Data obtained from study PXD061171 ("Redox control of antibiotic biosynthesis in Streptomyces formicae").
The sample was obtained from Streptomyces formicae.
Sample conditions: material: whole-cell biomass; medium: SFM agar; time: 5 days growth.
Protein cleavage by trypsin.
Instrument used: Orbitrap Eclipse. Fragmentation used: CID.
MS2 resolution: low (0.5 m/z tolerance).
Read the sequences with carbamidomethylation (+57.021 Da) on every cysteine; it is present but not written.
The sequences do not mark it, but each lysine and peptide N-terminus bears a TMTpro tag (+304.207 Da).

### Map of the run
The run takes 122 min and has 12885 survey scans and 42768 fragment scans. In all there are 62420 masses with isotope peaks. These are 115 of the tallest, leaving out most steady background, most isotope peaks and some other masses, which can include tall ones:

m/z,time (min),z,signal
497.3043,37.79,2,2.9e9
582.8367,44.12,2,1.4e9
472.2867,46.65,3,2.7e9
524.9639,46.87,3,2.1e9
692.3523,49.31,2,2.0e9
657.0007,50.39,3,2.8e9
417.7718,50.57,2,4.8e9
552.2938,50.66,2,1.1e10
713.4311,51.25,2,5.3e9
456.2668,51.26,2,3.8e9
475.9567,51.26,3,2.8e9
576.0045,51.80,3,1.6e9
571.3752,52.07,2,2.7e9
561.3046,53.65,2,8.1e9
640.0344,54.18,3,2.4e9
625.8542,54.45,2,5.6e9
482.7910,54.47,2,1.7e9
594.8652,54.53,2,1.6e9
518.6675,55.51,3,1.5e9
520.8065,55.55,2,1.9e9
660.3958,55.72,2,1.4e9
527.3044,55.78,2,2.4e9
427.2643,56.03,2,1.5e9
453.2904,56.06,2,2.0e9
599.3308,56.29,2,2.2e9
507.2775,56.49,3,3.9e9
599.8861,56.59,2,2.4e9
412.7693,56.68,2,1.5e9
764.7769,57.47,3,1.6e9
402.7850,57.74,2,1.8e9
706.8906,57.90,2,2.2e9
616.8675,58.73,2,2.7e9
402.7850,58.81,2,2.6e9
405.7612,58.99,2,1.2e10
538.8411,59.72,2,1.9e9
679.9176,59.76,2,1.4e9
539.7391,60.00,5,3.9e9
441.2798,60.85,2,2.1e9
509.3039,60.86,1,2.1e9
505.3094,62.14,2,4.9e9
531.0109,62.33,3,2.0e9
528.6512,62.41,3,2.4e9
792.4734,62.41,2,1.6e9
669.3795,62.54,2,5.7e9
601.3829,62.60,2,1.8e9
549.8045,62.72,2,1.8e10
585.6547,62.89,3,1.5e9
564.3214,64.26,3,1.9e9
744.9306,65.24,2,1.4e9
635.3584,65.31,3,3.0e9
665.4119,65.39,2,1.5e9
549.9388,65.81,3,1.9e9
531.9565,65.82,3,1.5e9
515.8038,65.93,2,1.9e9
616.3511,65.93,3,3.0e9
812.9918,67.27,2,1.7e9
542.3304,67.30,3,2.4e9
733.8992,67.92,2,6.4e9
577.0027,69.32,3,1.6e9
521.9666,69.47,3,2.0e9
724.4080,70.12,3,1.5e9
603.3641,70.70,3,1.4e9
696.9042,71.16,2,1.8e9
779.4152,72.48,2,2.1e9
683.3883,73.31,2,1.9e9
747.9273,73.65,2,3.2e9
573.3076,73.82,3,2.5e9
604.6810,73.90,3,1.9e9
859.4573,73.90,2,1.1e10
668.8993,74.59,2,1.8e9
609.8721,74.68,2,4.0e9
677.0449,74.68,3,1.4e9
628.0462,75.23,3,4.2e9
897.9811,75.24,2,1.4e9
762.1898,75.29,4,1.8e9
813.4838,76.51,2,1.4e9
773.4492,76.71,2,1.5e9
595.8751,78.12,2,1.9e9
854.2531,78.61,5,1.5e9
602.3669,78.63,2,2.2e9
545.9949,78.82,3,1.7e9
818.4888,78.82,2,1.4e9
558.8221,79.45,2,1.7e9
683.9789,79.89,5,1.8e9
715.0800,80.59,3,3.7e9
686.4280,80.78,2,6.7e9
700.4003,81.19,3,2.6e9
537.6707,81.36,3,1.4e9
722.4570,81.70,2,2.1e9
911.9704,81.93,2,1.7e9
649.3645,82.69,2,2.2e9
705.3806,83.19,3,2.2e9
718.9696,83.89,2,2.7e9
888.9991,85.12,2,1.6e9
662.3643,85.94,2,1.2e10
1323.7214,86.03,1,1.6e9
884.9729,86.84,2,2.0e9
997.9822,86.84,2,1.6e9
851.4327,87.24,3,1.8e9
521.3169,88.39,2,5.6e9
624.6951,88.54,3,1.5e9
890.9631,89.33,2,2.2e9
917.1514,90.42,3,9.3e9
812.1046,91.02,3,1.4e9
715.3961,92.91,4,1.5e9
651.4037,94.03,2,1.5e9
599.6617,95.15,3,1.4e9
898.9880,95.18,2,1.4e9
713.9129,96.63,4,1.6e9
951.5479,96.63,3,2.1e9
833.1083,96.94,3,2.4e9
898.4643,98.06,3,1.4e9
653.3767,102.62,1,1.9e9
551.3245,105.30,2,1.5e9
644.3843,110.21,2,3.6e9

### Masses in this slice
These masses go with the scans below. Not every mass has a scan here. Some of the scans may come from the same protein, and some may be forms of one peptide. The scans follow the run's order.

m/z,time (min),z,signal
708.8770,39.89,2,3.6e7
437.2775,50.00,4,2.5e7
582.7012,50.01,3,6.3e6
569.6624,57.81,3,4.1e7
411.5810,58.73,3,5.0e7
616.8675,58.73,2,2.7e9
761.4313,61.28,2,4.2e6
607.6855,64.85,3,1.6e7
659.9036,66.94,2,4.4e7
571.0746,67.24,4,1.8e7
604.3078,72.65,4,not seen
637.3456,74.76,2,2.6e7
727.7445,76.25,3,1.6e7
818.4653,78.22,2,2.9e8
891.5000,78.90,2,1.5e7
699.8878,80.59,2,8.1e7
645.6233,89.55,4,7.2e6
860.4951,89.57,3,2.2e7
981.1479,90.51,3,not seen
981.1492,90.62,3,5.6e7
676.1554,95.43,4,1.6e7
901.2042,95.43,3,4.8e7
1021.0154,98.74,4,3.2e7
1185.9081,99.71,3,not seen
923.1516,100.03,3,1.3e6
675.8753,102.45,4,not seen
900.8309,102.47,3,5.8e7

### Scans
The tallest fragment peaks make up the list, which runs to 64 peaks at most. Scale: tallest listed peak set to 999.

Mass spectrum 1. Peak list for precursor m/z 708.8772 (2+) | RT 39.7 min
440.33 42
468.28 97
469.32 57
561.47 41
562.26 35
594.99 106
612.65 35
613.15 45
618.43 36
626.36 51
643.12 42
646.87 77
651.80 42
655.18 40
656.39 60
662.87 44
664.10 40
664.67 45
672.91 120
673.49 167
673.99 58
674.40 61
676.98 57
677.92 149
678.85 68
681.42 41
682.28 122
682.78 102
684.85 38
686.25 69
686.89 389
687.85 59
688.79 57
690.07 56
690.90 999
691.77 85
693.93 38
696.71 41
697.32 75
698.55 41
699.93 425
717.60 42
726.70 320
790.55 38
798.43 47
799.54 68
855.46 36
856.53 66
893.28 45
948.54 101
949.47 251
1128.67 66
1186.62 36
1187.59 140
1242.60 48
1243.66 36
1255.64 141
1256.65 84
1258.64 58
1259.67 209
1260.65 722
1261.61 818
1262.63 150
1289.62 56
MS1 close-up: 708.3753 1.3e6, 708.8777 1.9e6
Identified fragments: none
Putative peptide: no confident match

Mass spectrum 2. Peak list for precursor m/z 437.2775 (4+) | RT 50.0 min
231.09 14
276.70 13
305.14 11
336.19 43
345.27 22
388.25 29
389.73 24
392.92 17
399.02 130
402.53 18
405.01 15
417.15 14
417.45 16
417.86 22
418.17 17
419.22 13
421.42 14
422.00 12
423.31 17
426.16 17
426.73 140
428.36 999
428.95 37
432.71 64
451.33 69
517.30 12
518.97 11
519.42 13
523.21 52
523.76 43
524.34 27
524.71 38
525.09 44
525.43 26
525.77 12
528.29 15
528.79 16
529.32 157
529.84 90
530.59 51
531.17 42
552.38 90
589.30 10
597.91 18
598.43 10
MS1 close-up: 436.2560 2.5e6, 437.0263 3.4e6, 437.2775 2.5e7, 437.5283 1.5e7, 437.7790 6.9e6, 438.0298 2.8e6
Identified fragments: 451.33 = y1+; 552.38 = y2+; 529.32 = b7++; 399.02 = b8+++
Putative peptide: RVIVVADHTK [probable]
From: Putative transcriptional regulatory protein (KY5_0843, A0A291Q292)

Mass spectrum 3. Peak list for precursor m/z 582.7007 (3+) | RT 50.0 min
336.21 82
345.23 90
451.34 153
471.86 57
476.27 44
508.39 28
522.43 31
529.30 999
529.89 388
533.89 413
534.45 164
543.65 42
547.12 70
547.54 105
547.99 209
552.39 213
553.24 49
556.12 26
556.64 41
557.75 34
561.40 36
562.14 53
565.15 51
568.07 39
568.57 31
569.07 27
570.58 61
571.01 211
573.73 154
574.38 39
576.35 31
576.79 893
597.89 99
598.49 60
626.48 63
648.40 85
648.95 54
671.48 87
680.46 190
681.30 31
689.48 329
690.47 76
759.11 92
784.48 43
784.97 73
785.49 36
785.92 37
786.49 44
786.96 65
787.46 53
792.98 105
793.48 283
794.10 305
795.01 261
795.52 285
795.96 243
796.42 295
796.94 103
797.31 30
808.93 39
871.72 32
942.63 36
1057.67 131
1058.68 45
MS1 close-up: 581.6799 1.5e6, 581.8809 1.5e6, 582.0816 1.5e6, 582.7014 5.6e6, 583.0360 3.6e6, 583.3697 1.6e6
The same neutral mass as scan 2, in a different charge state and at about the same time. Recurring here: scan 2's b7++, y1+ and y2+.
Identified fragments: 451.34 = y1+; 552.39 = y2+; 689.48 = y3+; 345.23 = y3++; 871.72 = b5+; 942.63 = b6+; 471.86 = b6++; 1057.67 = b7+; 529.30 = b7++; 597.89 = b8++; 648.40 = b9++; 534.45 = y2-H2O+; 671.48 = y3-H2O+; 786.49 = y4-H2O+; 787.46 = y4-NH3+; 576.79 = prec-H2O+++; 553.24 = y2+ iso1; 690.47 = y3+ iso1; 1058.68 = b7+ iso1
Putative peptide: RVIVVADHTK [confident]
From: Putative transcriptional regulatory protein (KY5_0843, A0A291Q292)

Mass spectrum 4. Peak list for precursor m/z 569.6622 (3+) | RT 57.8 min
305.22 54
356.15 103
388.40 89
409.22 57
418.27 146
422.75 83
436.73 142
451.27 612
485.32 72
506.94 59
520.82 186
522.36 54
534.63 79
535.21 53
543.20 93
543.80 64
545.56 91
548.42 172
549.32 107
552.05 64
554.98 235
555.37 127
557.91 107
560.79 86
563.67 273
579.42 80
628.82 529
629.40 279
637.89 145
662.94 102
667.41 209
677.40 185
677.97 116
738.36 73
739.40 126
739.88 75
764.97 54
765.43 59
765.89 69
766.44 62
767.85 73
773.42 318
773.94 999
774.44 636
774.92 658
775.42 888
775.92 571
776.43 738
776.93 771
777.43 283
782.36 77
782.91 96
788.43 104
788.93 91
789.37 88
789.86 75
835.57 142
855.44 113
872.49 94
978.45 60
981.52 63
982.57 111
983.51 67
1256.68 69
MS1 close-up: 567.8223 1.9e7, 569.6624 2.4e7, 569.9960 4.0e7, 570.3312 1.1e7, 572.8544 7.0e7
Identified fragments: 451.27 = y1+; 667.41 = y3+; 738.36 = y4+; 835.57 = y5+; 418.27 = y5++; 982.57 = y6+; 872.49 = b4+; 436.73 = b4++; 485.32 = b5++; 520.82 = b6++; 1256.68 = b8+; 628.82 = b8++; 548.42 = y2-H2O+; 409.22 = y5-H2O++; 563.67 = prec-H2O+++; 983.51 = y6+ iso1
Putative peptide: RYTFPATDK [confident]
From: Alpha-1,2-mannosidase (KY5_7375, A0A291QLQ2)

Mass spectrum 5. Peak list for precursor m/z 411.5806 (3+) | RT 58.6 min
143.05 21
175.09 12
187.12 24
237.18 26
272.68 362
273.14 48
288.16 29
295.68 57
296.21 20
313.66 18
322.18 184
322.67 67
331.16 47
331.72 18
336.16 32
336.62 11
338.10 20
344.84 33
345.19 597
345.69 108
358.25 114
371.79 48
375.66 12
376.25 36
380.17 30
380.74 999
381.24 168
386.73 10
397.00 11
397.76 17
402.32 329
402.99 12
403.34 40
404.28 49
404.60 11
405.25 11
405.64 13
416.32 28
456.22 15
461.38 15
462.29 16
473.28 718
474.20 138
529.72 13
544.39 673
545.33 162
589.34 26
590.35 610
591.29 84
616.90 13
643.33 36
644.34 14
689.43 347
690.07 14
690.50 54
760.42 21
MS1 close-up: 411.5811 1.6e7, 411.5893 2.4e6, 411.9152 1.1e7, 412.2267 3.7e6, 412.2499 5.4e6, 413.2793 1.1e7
Identified fragments: 288.16 = y2+; 402.32 = y3+; 237.18 = y4++; 544.39 = y5+; 272.68 = y5++; 643.33 = y6+; 322.18 = y6++; 404.28 = b1+; 590.35 = b3+; 689.43 = b4+; 345.19 = b4++; 760.42 = b5+; 380.74 = b5++; 416.32 = b6++; 336.16 = b4-H2O++; 371.79 = b5-H2O++; 376.25 = a1+; 473.28 = y4+ or b7++; 545.33 = y5+ iso1; 591.29 = b3+ iso1; 644.34 = y6+ iso1
Putative peptide: VGEVAANIR [confident]
From: Large ribosomal subunit protein uL6 (rplF, A0A291QE32)

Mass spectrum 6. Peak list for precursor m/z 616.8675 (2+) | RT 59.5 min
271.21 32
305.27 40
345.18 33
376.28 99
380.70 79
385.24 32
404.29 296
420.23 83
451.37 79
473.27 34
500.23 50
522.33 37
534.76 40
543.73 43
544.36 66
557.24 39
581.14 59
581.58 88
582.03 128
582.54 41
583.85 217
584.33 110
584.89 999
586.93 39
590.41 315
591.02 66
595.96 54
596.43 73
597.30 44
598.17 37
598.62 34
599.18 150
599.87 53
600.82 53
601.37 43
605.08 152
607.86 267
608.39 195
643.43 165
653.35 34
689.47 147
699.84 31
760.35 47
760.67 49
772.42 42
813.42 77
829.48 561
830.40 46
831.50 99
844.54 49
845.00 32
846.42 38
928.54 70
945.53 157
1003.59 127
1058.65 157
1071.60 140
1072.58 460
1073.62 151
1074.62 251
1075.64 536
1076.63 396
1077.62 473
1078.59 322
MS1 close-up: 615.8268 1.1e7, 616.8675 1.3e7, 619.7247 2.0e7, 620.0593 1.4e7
The same neutral mass as scan 5, in a different charge state. The peaks in common include that scan's b1+, b3+, b4+, b5+, y5+ and y6+.
Identified fragments: 473.27 = y4+; 544.36 = y5+; 643.43 = y6+; 772.42 = y7+; 829.48 = y8+; 404.29 = b1+; 590.41 = b3+; 689.47 = b4+; 760.35 = b5+; 831.50 = b6+; 945.53 = b7+; 1058.65 = b8+; 271.21 = y2-NH3+; 385.24 = y3-NH3+; 813.42 = b6-H2O+; 928.54 = b7-NH3+; 376.28 = a1+; 607.86 = prec-H2O++; 830.40 = y8+ iso1
Putative peptide: VGEVAANIR [confident]
From: Large ribosomal subunit protein uL6 (rplF, A0A291QE32)

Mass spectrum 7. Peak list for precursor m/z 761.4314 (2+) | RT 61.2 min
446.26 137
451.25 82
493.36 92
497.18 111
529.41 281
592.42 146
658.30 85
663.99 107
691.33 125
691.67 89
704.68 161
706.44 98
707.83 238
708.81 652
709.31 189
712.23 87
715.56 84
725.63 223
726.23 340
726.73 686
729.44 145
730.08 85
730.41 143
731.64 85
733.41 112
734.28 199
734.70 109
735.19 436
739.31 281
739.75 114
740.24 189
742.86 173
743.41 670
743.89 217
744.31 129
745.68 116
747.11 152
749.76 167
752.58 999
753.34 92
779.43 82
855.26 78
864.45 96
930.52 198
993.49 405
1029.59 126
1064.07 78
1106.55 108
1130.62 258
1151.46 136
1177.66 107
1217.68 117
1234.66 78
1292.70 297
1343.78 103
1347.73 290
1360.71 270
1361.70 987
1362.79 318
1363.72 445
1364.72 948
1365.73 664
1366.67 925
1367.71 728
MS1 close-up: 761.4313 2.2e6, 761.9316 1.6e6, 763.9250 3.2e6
Identified fragments: 529.41 = y5+; 658.30 = y6+; 729.44 = y7+; 930.52 = y9+; 1029.59 = y10+; 1130.62 = y11+; 493.36 = b2+; 592.42 = b3+; 706.44 = b4+; 864.45 = b6+; 993.49 = b7+; 1106.55 = b8+; 1177.66 = b9+; 1234.66 = b10+; 1347.73 = b11+; 1217.68 = b10-NH3+; 752.58 = prec-H2O++
Putative peptide: STVNSAELAGLR [confident]
From: Putative transcriptional regulator, LysR family (KY5_0978, A0A291Q3C5)

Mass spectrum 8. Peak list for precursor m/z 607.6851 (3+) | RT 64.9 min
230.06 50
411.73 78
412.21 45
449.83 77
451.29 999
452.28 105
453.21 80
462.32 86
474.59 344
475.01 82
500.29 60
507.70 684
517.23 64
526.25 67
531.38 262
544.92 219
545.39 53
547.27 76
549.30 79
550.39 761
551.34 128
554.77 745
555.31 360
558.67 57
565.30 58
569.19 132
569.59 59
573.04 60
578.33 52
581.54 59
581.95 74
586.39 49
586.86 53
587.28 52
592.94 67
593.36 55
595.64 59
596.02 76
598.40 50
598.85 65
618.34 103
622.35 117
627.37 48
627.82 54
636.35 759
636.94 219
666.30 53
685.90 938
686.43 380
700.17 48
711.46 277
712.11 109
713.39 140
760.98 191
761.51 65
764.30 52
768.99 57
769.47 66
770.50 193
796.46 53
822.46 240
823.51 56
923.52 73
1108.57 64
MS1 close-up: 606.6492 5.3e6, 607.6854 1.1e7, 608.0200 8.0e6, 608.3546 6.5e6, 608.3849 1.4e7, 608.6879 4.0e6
Identified fragments: 451.29 = y1+; 550.39 = y2+; 713.39 = y3+; 770.50 = y4+; 449.83 = y5++; 500.29 = y6++; 578.33 = y8++; 565.30 = b2+; 666.30 = b3+; 822.46 = b5+; 411.73 = b5++; 923.52 = b6+; 462.32 = b6++; 526.25 = b7++; 1108.57 = b8+; 554.77 = b8++; 636.35 = b9++; 547.27 = b2-H2O+; 627.37 = b9-H2O++; 685.90 = b10++ or y10++; 551.34 = y2+ iso1; 823.51 = b5+ iso1
Putative peptide: M(ox)ITGVTQGYVK [confident]
From: Large ribosomal subunit protein uL6 (rplF, A0A291QE32)

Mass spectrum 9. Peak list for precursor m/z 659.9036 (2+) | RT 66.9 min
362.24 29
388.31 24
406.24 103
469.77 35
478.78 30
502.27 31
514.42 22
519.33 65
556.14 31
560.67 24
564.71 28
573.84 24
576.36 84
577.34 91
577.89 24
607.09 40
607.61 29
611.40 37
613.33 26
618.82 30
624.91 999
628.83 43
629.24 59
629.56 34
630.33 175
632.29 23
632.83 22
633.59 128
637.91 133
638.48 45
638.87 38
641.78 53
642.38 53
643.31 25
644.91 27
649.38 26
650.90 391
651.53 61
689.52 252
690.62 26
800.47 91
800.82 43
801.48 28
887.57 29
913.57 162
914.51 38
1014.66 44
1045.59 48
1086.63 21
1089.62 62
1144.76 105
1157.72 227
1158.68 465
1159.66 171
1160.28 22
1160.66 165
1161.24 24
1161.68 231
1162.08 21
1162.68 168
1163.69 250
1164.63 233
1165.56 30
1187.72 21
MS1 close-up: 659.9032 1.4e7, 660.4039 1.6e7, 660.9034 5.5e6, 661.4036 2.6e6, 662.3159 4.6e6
Identified fragments: 630.33 = y6+; 800.47 = y8+; 913.57 = y9+; 406.24 = b1+; 519.33 = b2+; 576.36 = b3+; 689.52 = b4+; 887.57 = b6+; 1045.59 = b8+; 1144.76 = b9+; 613.33 = y6-NH3+; 650.90 = prec-H2O++; 690.62 = b4+ iso1; 914.51 = y9+ iso1
Putative peptide: TLGLPTSAVR [confident]
From: LytR/CpsA/Psr regulator C-terminal domain-containing protein (KY5_2700c, A0A291Q845)

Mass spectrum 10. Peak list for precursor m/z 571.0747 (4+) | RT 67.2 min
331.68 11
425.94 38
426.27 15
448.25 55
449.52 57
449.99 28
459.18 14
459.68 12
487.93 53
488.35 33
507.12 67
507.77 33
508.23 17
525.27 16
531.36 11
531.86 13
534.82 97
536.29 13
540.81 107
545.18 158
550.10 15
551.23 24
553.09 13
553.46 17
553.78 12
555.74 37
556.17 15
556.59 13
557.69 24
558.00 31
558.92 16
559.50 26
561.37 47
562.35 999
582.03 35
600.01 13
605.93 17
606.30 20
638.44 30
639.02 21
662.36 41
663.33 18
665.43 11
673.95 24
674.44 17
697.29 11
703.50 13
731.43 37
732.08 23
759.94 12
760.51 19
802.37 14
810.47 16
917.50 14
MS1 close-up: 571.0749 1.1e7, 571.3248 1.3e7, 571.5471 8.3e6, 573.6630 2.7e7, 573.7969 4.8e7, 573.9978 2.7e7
Identified fragments: 448.25 = y3+; 561.37 = y4+; 662.36 = y5+; 582.03 = b8++; 638.44 = b9++; 673.95 = b10++; 731.43 = b11++; 534.82 = b13-H2O+++; 663.33 = y5+ iso1
Putative peptide: SRPPVHALLADGTTICIR [confident]
From: Protein acetyltransferase (KY5_7217, A0A291QLA6)

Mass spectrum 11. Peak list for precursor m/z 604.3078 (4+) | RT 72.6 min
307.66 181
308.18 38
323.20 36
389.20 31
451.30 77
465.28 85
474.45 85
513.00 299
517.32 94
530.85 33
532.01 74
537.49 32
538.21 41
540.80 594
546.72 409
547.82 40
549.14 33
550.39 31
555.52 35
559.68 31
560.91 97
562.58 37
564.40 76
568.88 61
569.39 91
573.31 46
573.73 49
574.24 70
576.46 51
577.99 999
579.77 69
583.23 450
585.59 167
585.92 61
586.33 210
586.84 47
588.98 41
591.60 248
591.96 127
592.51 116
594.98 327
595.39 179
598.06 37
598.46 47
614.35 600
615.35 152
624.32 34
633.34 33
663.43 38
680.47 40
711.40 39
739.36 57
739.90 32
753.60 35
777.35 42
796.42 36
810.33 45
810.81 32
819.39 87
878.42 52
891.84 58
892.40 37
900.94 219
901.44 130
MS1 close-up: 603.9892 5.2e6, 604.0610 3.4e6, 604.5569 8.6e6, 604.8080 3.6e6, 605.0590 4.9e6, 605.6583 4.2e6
Identified fragments: none
Putative peptide: none found

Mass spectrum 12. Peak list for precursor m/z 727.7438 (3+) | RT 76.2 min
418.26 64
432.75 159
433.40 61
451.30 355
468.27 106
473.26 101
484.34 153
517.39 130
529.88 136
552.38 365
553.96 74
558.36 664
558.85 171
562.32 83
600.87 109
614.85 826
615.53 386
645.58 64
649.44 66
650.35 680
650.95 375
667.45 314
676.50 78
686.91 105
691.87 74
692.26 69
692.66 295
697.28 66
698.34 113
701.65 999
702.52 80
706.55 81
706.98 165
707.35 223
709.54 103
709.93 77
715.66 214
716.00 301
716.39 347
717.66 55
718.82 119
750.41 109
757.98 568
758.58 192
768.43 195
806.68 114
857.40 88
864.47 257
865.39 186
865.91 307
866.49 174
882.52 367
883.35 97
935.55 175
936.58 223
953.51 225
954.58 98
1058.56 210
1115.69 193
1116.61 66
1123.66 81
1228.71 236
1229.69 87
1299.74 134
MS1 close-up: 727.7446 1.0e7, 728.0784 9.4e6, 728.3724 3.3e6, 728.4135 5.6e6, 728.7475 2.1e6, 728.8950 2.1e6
Identified fragments: 451.30 = y1+; 552.38 = y2+; 667.45 = y3+; 768.43 = y4+; 882.52 = y5+; 953.51 = y6+; 1123.66 = y8+; 562.32 = y8++; 418.26 = b1+; 517.39 = b2+; 1058.56 = b7+; 529.88 = b7++; 1115.69 = b8+; 558.36 = b8++; 1228.71 = b9+; 614.85 = b9++; 1299.74 = b10+; 650.35 = b10++; 707.35 = b11++; 757.98 = b12++; 865.91 = b14++; 433.40 = y1-H2O+; 649.44 = y3-H2O+; 750.41 = y4-H2O+; 864.47 = y5-H2O+; 935.55 = y6-H2O+; 806.68 = b13-H2O++; 883.35 = y5+ iso1; 954.58 = y6+ iso1; 1116.61 = b8+ iso1; 1229.69 = b9+ iso1
Putative peptide: LVGPNCLGIANTDTK [confident]
From: Protein acetyltransferase (KY5_7217, A0A291QLA6)

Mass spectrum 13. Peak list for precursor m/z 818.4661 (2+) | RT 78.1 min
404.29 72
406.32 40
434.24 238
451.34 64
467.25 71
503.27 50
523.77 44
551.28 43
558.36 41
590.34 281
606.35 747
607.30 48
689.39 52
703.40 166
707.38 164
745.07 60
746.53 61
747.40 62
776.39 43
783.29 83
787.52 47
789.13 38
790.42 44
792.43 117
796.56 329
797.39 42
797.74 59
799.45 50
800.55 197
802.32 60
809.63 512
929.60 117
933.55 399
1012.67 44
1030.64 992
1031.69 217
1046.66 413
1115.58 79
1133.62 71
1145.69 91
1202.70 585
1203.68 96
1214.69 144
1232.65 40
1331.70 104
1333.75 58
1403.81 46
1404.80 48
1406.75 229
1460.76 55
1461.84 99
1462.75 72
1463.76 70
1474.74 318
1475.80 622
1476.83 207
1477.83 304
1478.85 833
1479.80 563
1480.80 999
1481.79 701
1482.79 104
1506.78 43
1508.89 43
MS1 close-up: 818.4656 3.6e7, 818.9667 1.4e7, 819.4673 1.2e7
Identified fragments: 404.29 = y4+; 503.27 = y5+; 590.34 = y6+; 703.40 = y7+; 929.60 = y9+; 1030.64 = y10+; 1145.69 = y11+; 1202.70 = y12+; 434.24 = b1+; 606.35 = b3+; 707.38 = b4+; 933.55 = b6+; 1046.66 = b7+; 1133.62 = b8+; 1232.65 = b9+; 1333.75 = b10+; 1404.80 = b11+; 1461.84 = b12+; 799.45 = y8-NH3+; 1012.67 = y10-H2O+; 689.39 = b4-H2O+; 802.32 = b5-H2O+; 1115.58 = b8-H2O+; 1214.69 = b9-H2O+; 406.32 = a1+; 792.43 = a5+; 809.63 = prec-H2O++; 607.30 = b3+ iso1; 1031.69 = y10+ iso1; 1203.68 = y12+ iso1; 1462.75 = b12+ iso1
Putative peptide: EGDTLLISVTAGR [confident]
From: Putative oxidoreductase (KY5_6139, A0A291QI11)

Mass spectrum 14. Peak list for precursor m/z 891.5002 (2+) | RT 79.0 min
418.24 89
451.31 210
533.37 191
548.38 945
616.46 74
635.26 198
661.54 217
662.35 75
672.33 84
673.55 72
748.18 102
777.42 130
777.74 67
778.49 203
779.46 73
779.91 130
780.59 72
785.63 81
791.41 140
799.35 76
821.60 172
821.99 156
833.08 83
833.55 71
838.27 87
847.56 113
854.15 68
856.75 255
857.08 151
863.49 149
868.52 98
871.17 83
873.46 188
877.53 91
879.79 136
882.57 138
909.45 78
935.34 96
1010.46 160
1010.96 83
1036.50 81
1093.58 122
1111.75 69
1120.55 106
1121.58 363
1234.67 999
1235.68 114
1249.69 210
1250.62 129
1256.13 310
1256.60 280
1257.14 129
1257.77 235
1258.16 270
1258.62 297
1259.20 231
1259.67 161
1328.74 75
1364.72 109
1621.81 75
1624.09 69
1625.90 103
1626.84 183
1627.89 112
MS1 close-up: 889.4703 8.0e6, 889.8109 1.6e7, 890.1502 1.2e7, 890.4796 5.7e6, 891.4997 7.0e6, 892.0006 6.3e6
Identified fragments: 451.31 = y1+; 548.38 = y2+; 661.54 = y3+; 847.56 = y4+; 1120.55 = y7+; 1249.69 = y8+; 1364.72 = y9+; 418.24 = b1+; 533.37 = b2+; 662.35 = b3+; 791.41 = b4+; 935.34 = b6+; 1121.58 = b7+; 1234.67 = b8+; 616.46 = y8-H2O++; 1093.58 = a7+; 882.57 = prec-H2O++; 1235.68 = b8+ iso1; 1250.62 = y8+ iso1
Putative peptide: IDEESGWLPK [confident]
From: Alpha-1,2-mannosidase (KY5_7375, A0A291QLQ2)

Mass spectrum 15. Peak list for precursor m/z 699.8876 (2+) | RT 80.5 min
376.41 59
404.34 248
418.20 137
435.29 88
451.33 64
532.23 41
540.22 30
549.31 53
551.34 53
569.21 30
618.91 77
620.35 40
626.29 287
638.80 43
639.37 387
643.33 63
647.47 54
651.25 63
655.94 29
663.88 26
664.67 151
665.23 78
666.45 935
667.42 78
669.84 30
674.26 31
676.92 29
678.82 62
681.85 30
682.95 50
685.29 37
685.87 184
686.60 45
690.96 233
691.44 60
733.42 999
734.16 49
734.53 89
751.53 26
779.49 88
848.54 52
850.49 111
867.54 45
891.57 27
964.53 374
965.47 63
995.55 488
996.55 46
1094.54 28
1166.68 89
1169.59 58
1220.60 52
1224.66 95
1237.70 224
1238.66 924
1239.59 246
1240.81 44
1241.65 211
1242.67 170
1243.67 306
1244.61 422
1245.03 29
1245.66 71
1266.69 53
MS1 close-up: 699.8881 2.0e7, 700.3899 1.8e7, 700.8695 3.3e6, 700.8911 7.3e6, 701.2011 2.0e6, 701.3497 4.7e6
Identified fragments: 435.29 = y3+; 549.31 = y4+; 620.35 = y5+; 733.42 = y6+; 848.54 = y7+; 995.55 = y8+; 404.34 = b1+; 551.34 = b2+; 666.45 = b3+; 779.49 = b4+; 850.49 = b5+; 964.53 = b6+; 1224.66 = b8+; 418.20 = y3-NH3+; 532.23 = y4-NH3+; 376.41 = a1+; 751.53 = a4+; 690.96 = prec-H2O++; 667.42 = b3+ iso1; 965.47 = b6+ iso1; 996.55 = y8+ iso1
Putative peptide: VFDLANPYR [confident]
From: Putative oxidoreductase (KY5_6139, A0A291QI11)

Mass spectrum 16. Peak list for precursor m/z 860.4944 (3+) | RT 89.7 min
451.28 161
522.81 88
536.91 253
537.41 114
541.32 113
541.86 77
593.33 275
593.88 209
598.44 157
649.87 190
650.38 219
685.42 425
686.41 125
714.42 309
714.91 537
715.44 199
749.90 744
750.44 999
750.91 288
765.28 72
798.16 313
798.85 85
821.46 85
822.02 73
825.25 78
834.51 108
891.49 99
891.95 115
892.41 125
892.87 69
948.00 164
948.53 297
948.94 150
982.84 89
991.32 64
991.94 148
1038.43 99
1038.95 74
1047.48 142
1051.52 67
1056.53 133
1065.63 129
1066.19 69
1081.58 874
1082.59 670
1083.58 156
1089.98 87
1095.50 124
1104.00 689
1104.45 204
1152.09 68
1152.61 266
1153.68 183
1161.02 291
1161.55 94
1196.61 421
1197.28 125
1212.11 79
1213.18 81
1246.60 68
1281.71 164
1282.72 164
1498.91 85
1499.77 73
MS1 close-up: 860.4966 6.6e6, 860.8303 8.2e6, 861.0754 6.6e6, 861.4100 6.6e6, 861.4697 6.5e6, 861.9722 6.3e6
Identified fragments: 451.28 = y1+; 598.44 = y2+; 685.42 = y3+; 1081.58 = y7+; 541.32 = y7++; 1152.61 = y8+; 1281.71 = y9+; 536.91 = b7++; 593.33 = b8++; 650.38 = b9++; 714.91 = b10++; 1498.91 = b11+; 749.90 = b11++; 798.16 = b12++; 891.95 = b14++; 948.53 = b15++; 991.94 = b16++; 686.41 = y3+ iso1; 1082.59 = y7+ iso1; 1153.68 = y8+ iso1; 1282.72 = y9+ iso1; 1499.77 = b11+ iso1
Putative peptide: LGYSHPILIEAPEGISFK [confident]
From: Large ribosomal subunit protein uL6 (rplF, A0A291QE32)

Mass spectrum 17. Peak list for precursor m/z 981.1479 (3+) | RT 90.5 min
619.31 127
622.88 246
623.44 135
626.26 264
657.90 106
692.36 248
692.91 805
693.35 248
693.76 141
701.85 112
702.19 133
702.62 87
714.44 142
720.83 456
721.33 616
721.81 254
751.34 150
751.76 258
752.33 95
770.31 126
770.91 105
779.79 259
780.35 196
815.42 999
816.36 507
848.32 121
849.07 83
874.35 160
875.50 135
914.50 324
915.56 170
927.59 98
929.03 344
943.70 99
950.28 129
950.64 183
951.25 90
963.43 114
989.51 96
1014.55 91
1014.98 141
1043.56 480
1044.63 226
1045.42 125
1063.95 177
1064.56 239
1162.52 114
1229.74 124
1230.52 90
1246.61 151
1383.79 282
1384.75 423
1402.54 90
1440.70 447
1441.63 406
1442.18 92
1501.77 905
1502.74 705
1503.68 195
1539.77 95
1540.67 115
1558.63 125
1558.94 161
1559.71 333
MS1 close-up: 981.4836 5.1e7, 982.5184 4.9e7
Identified fragments: 619.31 = y5+; 815.42 = y7+; 914.50 = y8+; 1043.56 = y9+; 1229.74 = y10+; 1383.79 = y12+; 692.36 = y12++; 1440.70 = y13+; 721.33 = y13++; 1539.77 = y14+; 770.31 = y14++; 950.64 = y18++; 714.44 = b3+; 1501.77 = b11+; 779.79 = b12++; 1063.95 = b17++; 1014.55 = b16++ or a6+; 816.36 = y7+ iso1; 915.56 = y8+ iso1; 1044.63 = y9+ iso1; 1441.63 = y13+ iso1; 1502.74 = b11+ iso1
Putative peptide: FVYCPADSSAVGPGWEVPVEEVSR [confident]
From: Short-chain dehydrogenase/reductase SDR (KY5_0701, A0A291Q1X7)

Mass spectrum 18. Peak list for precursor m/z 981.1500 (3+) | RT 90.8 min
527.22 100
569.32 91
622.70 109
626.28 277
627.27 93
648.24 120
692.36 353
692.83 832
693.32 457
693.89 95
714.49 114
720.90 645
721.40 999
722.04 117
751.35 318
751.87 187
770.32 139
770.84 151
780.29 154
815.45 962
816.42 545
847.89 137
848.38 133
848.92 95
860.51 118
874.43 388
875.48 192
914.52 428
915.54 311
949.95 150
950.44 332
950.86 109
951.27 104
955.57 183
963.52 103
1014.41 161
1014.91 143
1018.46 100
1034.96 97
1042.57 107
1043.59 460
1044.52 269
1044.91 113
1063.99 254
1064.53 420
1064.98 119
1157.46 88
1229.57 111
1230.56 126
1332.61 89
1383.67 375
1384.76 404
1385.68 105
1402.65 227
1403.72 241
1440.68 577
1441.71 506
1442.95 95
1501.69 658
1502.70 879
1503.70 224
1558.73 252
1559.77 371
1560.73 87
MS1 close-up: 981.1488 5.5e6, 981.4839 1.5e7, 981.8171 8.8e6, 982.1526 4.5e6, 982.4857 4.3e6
Same precursor as scan 17 and at about the same time. Recurring here: scan 17's y8+, y9+, y10+, y12+, y12++, y13+, y13++ and y14++.
Identified fragments: 815.45 = y7+; 914.52 = y8+; 1043.59 = y9+; 1229.57 = y10+; 1383.67 = y12+; 692.83 = y12++; 1440.68 = y13+; 720.90 = y13++; 770.32 = y14++; 1034.96 = y20++; 714.49 = b3+; 874.43 = b4+; 1042.57 = b6+; 1157.46 = b7+; 1402.65 = b10+; 1501.69 = b11+; 1558.73 = b12+; 949.95 = b15++; 1014.41 = b16++; 1063.99 = b17++; 847.89 = b14-H2O++; 816.42 = y7+ iso1; 875.48 = b4+ iso1; 915.54 = y8+ iso1; 1044.52 = y9+ iso1; 1403.72 = b10+ iso1; 1441.71 = y13+ iso1
Putative peptide: FVYCPADSSAVGPGWEVPVEEVSR [probable]
From: Short-chain dehydrogenase/reductase SDR (KY5_0701, A0A291Q1X7)

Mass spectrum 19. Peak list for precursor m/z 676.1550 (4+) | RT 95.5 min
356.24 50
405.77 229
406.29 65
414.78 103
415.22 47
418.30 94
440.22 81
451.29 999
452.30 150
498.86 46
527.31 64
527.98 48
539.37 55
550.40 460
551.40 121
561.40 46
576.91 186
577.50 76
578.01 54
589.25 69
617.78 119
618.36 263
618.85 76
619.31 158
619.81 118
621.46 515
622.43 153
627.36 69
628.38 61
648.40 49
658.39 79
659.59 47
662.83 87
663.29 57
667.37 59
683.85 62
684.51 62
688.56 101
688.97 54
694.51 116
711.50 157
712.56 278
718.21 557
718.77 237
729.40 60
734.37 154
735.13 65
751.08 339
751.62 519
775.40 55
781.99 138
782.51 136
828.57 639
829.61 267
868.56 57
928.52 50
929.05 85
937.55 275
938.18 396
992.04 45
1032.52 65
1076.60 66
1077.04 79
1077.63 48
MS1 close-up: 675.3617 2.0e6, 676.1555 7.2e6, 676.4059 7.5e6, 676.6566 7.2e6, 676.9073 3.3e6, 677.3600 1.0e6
Identified fragments: 451.29 = y1+; 550.40 = y2+; 621.46 = y3+; 718.21 = y11++; 775.40 = y12++; 937.55 = y16++; 418.30 = b1+; 729.40 = b4+; 828.57 = b5+; 734.37 = b12++; 1076.60 = b19++; 711.50 = b4-H2O+; 781.99 = b13-H2O++; 452.30 = y1+ iso1; 551.40 = y2+ iso1; 622.43 = y3+ iso1; 829.61 = b5+ iso1
Putative peptide: LPITVPAGVDVTIDGQTVAVK [confident]
From: Large ribosomal subunit protein uL6 (rplF, A0A291QE32)

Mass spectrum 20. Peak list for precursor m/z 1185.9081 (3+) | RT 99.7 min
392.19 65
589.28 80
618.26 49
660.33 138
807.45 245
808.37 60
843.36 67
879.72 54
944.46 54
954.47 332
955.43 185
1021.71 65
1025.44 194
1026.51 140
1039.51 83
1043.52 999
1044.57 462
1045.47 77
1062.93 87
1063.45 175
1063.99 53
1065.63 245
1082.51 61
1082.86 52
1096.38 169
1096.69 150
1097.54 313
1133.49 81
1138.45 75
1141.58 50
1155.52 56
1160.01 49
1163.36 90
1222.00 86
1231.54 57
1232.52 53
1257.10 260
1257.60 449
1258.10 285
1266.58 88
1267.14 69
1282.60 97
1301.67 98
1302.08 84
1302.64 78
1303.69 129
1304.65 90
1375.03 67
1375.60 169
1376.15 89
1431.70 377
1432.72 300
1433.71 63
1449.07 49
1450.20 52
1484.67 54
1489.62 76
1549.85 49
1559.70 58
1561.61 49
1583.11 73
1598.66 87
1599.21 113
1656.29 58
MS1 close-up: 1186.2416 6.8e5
Identified fragments: 589.28 = y5+; 660.33 = y6+; 954.47 = y8+; 1025.44 = y9+; 1096.69 = y10+; 1282.60 = y12+; 1063.45 = y20++; 392.19 = b1+; 618.26 = b3+; 944.46 = b7+; 1043.52 = b8+; 1303.69 = b10+; 1431.70 = b11+; 1266.58 = b22++; 1301.67 = b23++; 1375.60 = b24++; 1484.67 = b26++; 1598.66 = b28++; 807.45 = y7+ or y15++; 1257.10 = y23++ or b22-H2O++; 955.43 = y8+ iso1; 1026.51 = y9+ iso1; 1044.57 = b8+ iso1; 1304.65 = b10+ iso1; 1432.72 = b11+ iso1
Putative peptide: SPEGPGDVPYQPVDVTSDESVAAFFAEVDAR [probable]
From: Short-chain dehydrogenase/reductase SDR (KY5_0701, A0A291Q1X7)

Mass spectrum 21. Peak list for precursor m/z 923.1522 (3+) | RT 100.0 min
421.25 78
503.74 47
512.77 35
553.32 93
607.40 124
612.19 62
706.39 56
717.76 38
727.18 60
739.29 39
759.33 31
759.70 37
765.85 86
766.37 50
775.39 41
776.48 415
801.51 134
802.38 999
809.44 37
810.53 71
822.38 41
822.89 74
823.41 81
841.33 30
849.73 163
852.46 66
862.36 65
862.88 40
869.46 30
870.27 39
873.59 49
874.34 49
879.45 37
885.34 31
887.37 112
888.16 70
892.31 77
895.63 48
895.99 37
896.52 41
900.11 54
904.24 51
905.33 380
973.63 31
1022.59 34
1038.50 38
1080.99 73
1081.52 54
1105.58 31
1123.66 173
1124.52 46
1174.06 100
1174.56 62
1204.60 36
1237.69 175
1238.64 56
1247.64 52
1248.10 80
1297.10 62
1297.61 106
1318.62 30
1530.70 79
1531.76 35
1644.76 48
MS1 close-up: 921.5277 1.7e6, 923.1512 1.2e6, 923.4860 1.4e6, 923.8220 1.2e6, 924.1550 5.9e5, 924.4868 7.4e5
Identified fragments: 421.25 = y3+; 607.40 = y4+; 706.39 = y5+; 1204.60 = y10+; 1318.62 = y12+; 1530.70 = y14+; 765.85 = y14++; 1644.76 = y15+; 822.89 = y15++; 739.29 = b4+; 852.46 = b5+; 1123.66 = b8+; 1237.69 = b9+; 1174.06 = b20++; 1247.64 = b21++; 1297.61 = b22++; 1105.58 = b8-H2O+; 1022.59 = b18-H2O++; 1124.52 = b8+ iso1; 1531.76 = y14+ iso1
Putative peptide: N(deam)FATLATVNPDGGPQSSVVWFVR [probable]
From: Putative oxidoreductase (KY5_6139, A0A291QI11)

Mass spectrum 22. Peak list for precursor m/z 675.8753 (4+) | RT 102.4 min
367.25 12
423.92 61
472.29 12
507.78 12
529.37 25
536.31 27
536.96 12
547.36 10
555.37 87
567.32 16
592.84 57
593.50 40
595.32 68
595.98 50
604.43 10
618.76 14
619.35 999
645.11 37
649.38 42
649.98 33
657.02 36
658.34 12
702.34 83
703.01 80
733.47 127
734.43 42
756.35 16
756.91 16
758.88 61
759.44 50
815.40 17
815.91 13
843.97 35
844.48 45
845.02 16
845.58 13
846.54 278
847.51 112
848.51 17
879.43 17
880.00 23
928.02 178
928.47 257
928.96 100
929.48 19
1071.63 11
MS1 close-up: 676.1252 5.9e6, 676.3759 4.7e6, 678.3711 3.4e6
Identified fragments: 595.32 = y11++; 645.11 = y12++; 702.34 = y13++; 758.88 = y14++; 843.97 = y16++; 928.47 = y18++; 619.35 = y18+++; 657.02 = y19+++; 733.47 = b3+; 846.54 = b4+; 734.43 = b3+ iso1; 847.51 = b4+ iso1
Putative peptide: LWEIPAGLLDVPGENPLHAAQR [probable]
From: ADP-ribose pyrophosphatase (KY5_1675c, A0A291Q5C9)

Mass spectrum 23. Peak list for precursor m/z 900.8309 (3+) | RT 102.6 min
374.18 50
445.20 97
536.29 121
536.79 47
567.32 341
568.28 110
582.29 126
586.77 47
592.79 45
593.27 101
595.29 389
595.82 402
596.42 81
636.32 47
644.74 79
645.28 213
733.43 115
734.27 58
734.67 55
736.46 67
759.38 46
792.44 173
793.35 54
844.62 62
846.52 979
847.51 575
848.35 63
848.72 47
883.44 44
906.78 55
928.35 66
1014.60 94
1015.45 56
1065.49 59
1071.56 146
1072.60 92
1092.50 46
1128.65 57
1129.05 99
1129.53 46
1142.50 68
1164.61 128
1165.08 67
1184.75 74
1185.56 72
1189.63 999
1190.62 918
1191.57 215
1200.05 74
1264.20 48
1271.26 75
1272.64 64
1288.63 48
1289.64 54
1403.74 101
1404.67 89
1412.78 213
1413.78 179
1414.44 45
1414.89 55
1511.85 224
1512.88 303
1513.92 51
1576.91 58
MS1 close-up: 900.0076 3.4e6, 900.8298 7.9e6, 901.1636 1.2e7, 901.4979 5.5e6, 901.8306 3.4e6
Same neutral mass as scan 22, at another charge and at about the same time. The peaks in common include scan 22's b3+, b4+, y11++ and y12++.
Identified fragments: 374.18 = y3+; 445.20 = y4+; 582.29 = y5+; 792.44 = y7+; 1092.50 = y10+; 1189.63 = y11+; 595.29 = y11++; 1288.63 = y12+; 645.28 = y12++; 1403.74 = y13+; 759.38 = y14++; 733.43 = b3+; 846.52 = b4+; 1014.60 = b6+; 1071.56 = b7+; 536.29 = b7++; 1184.75 = b8+; 1412.78 = b10+; 1511.85 = b11+; 1129.05 = b18++; 1164.61 = b19++; 734.27 = b3+ iso1; 793.35 = y7+ iso1; 847.51 = b4+ iso1; 1015.45 = b6+ iso1; 1072.60 = b7+ iso1; 1190.62 = y11+ iso1; 1404.67 = y13+ iso1; 1413.78 = b10+ iso1
Putative peptide: LWEIPAGLLDVPGENPLHAAQR [confident]
From: ADP-ribose pyrophosphatase (KY5_1675c, A0A291Q5C9)

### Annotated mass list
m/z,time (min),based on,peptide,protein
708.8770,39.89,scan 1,unknown,-
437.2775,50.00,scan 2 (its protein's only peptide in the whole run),RVIVVADHTK,Putative transcriptional regulatory protein (A0A291Q292) (rests on one peptide)
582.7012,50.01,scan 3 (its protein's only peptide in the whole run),RVIVVADHTK,Putative transcriptional regulatory protein (A0A291Q292) (rests on one peptide)
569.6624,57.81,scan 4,RYTFPATDK,"Alpha-1,2-mannosidase (A0A291QLQ2)"
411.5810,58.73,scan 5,VGEVAANIR,rplF
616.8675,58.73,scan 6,VGEVAANIR,rplF
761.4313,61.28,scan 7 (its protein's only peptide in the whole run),STVNSAELAGLR,"Putative transcriptional regulator, LysR family (A0A291Q3C5) (rests on one peptide)"
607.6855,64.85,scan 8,M(ox)ITGVTQGYVK,rplF
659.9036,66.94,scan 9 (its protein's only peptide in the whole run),TLGLPTSAVR,LytR/CpsA/Psr regulator C-terminal domain-containing protein (A0A291Q845) (rests on one peptide)
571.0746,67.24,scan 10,SRPPVHALLADGTTICIR,Protein acetyltransferase (A0A291QLA6)
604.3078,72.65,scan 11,unknown,-
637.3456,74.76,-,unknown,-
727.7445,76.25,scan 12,LVGPNCLGIANTDTK,Protein acetyltransferase (A0A291QLA6)
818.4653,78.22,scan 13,EGDTLLISVTAGR,Putative oxidoreductase (A0A291QI11)
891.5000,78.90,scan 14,IDEESGWLPK,"Alpha-1,2-mannosidase (A0A291QLQ2)"
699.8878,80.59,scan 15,VFDLANPYR,Putative oxidoreductase (A0A291QI11)
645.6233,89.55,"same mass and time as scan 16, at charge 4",LGYSHPILIEAPEGISFK,rplF
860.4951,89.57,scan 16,LGYSHPILIEAPEGISFK,rplF
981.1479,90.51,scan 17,FVYCPADSSAVGPGWEVPVEEVSR,Short-chain dehydrogenase/reductase SDR (A0A291Q1X7)
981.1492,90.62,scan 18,FVYCPADSSAVGPGWEVPVEEVSR,Short-chain dehydrogenase/reductase SDR (A0A291Q1X7)
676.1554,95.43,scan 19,LPITVPAGVDVTIDGQTVAVK,rplF
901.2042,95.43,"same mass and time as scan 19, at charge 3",LPITVPAGVDVTIDGQTVAVK,rplF
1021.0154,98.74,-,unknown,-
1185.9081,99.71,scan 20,SPEGPGDVPYQPVDVTSDESVAAFFAEVDAR,Short-chain dehydrogenase/reductase SDR (A0A291Q1X7)
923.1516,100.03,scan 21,N(deam)FATLATVNPDGGPQSSVVWFVR,Putative oxidoreductase (A0A291QI11)
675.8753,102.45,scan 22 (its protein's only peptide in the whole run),LWEIPAGLLDVPGENPLHAAQR,ADP-ribose pyrophosphatase (A0A291Q5C9) (rests on one peptide)
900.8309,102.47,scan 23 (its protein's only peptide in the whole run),LWEIPAGLLDVPGENPLHAAQR,ADP-ribose pyrophosphatase (A0A291Q5C9) (rests on one peptide)

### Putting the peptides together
- Scans 4 and 14: 2 peptides of Alpha-1,2-mannosidase (KY5_7375, A0A291QLQ2). These scans cover residues 159-167 and 389-398 of its 780 residues.
- Scans 5, 6, 8, 16 and 19: 4 peptides of Large ribosomal subunit protein uL6 (rplF, A0A291QE32). These scans cover residues 7-27, 76-86, 108-125 and 142-150 of its 179 residues.
- Scans 10 and 12: 2 peptides of Protein acetyltransferase (KY5_7217, A0A291QLA6). These scans cover residues 7-24 and 310-324 of its 897 residues.
- Scans 13, 15 and 21: 3 peptides of Putative oxidoreductase (KY5_6139, A0A291QI11). These scans cover residues 19-54 and 70-78 of its 133 residues.
- Scans 17, 18 and 20: 2 peptides of Short-chain dehydrogenase/reductase SDR (KY5_0701, A0A291Q1X7). These scans cover residues 36-66 and 73-96 of its 233 residues.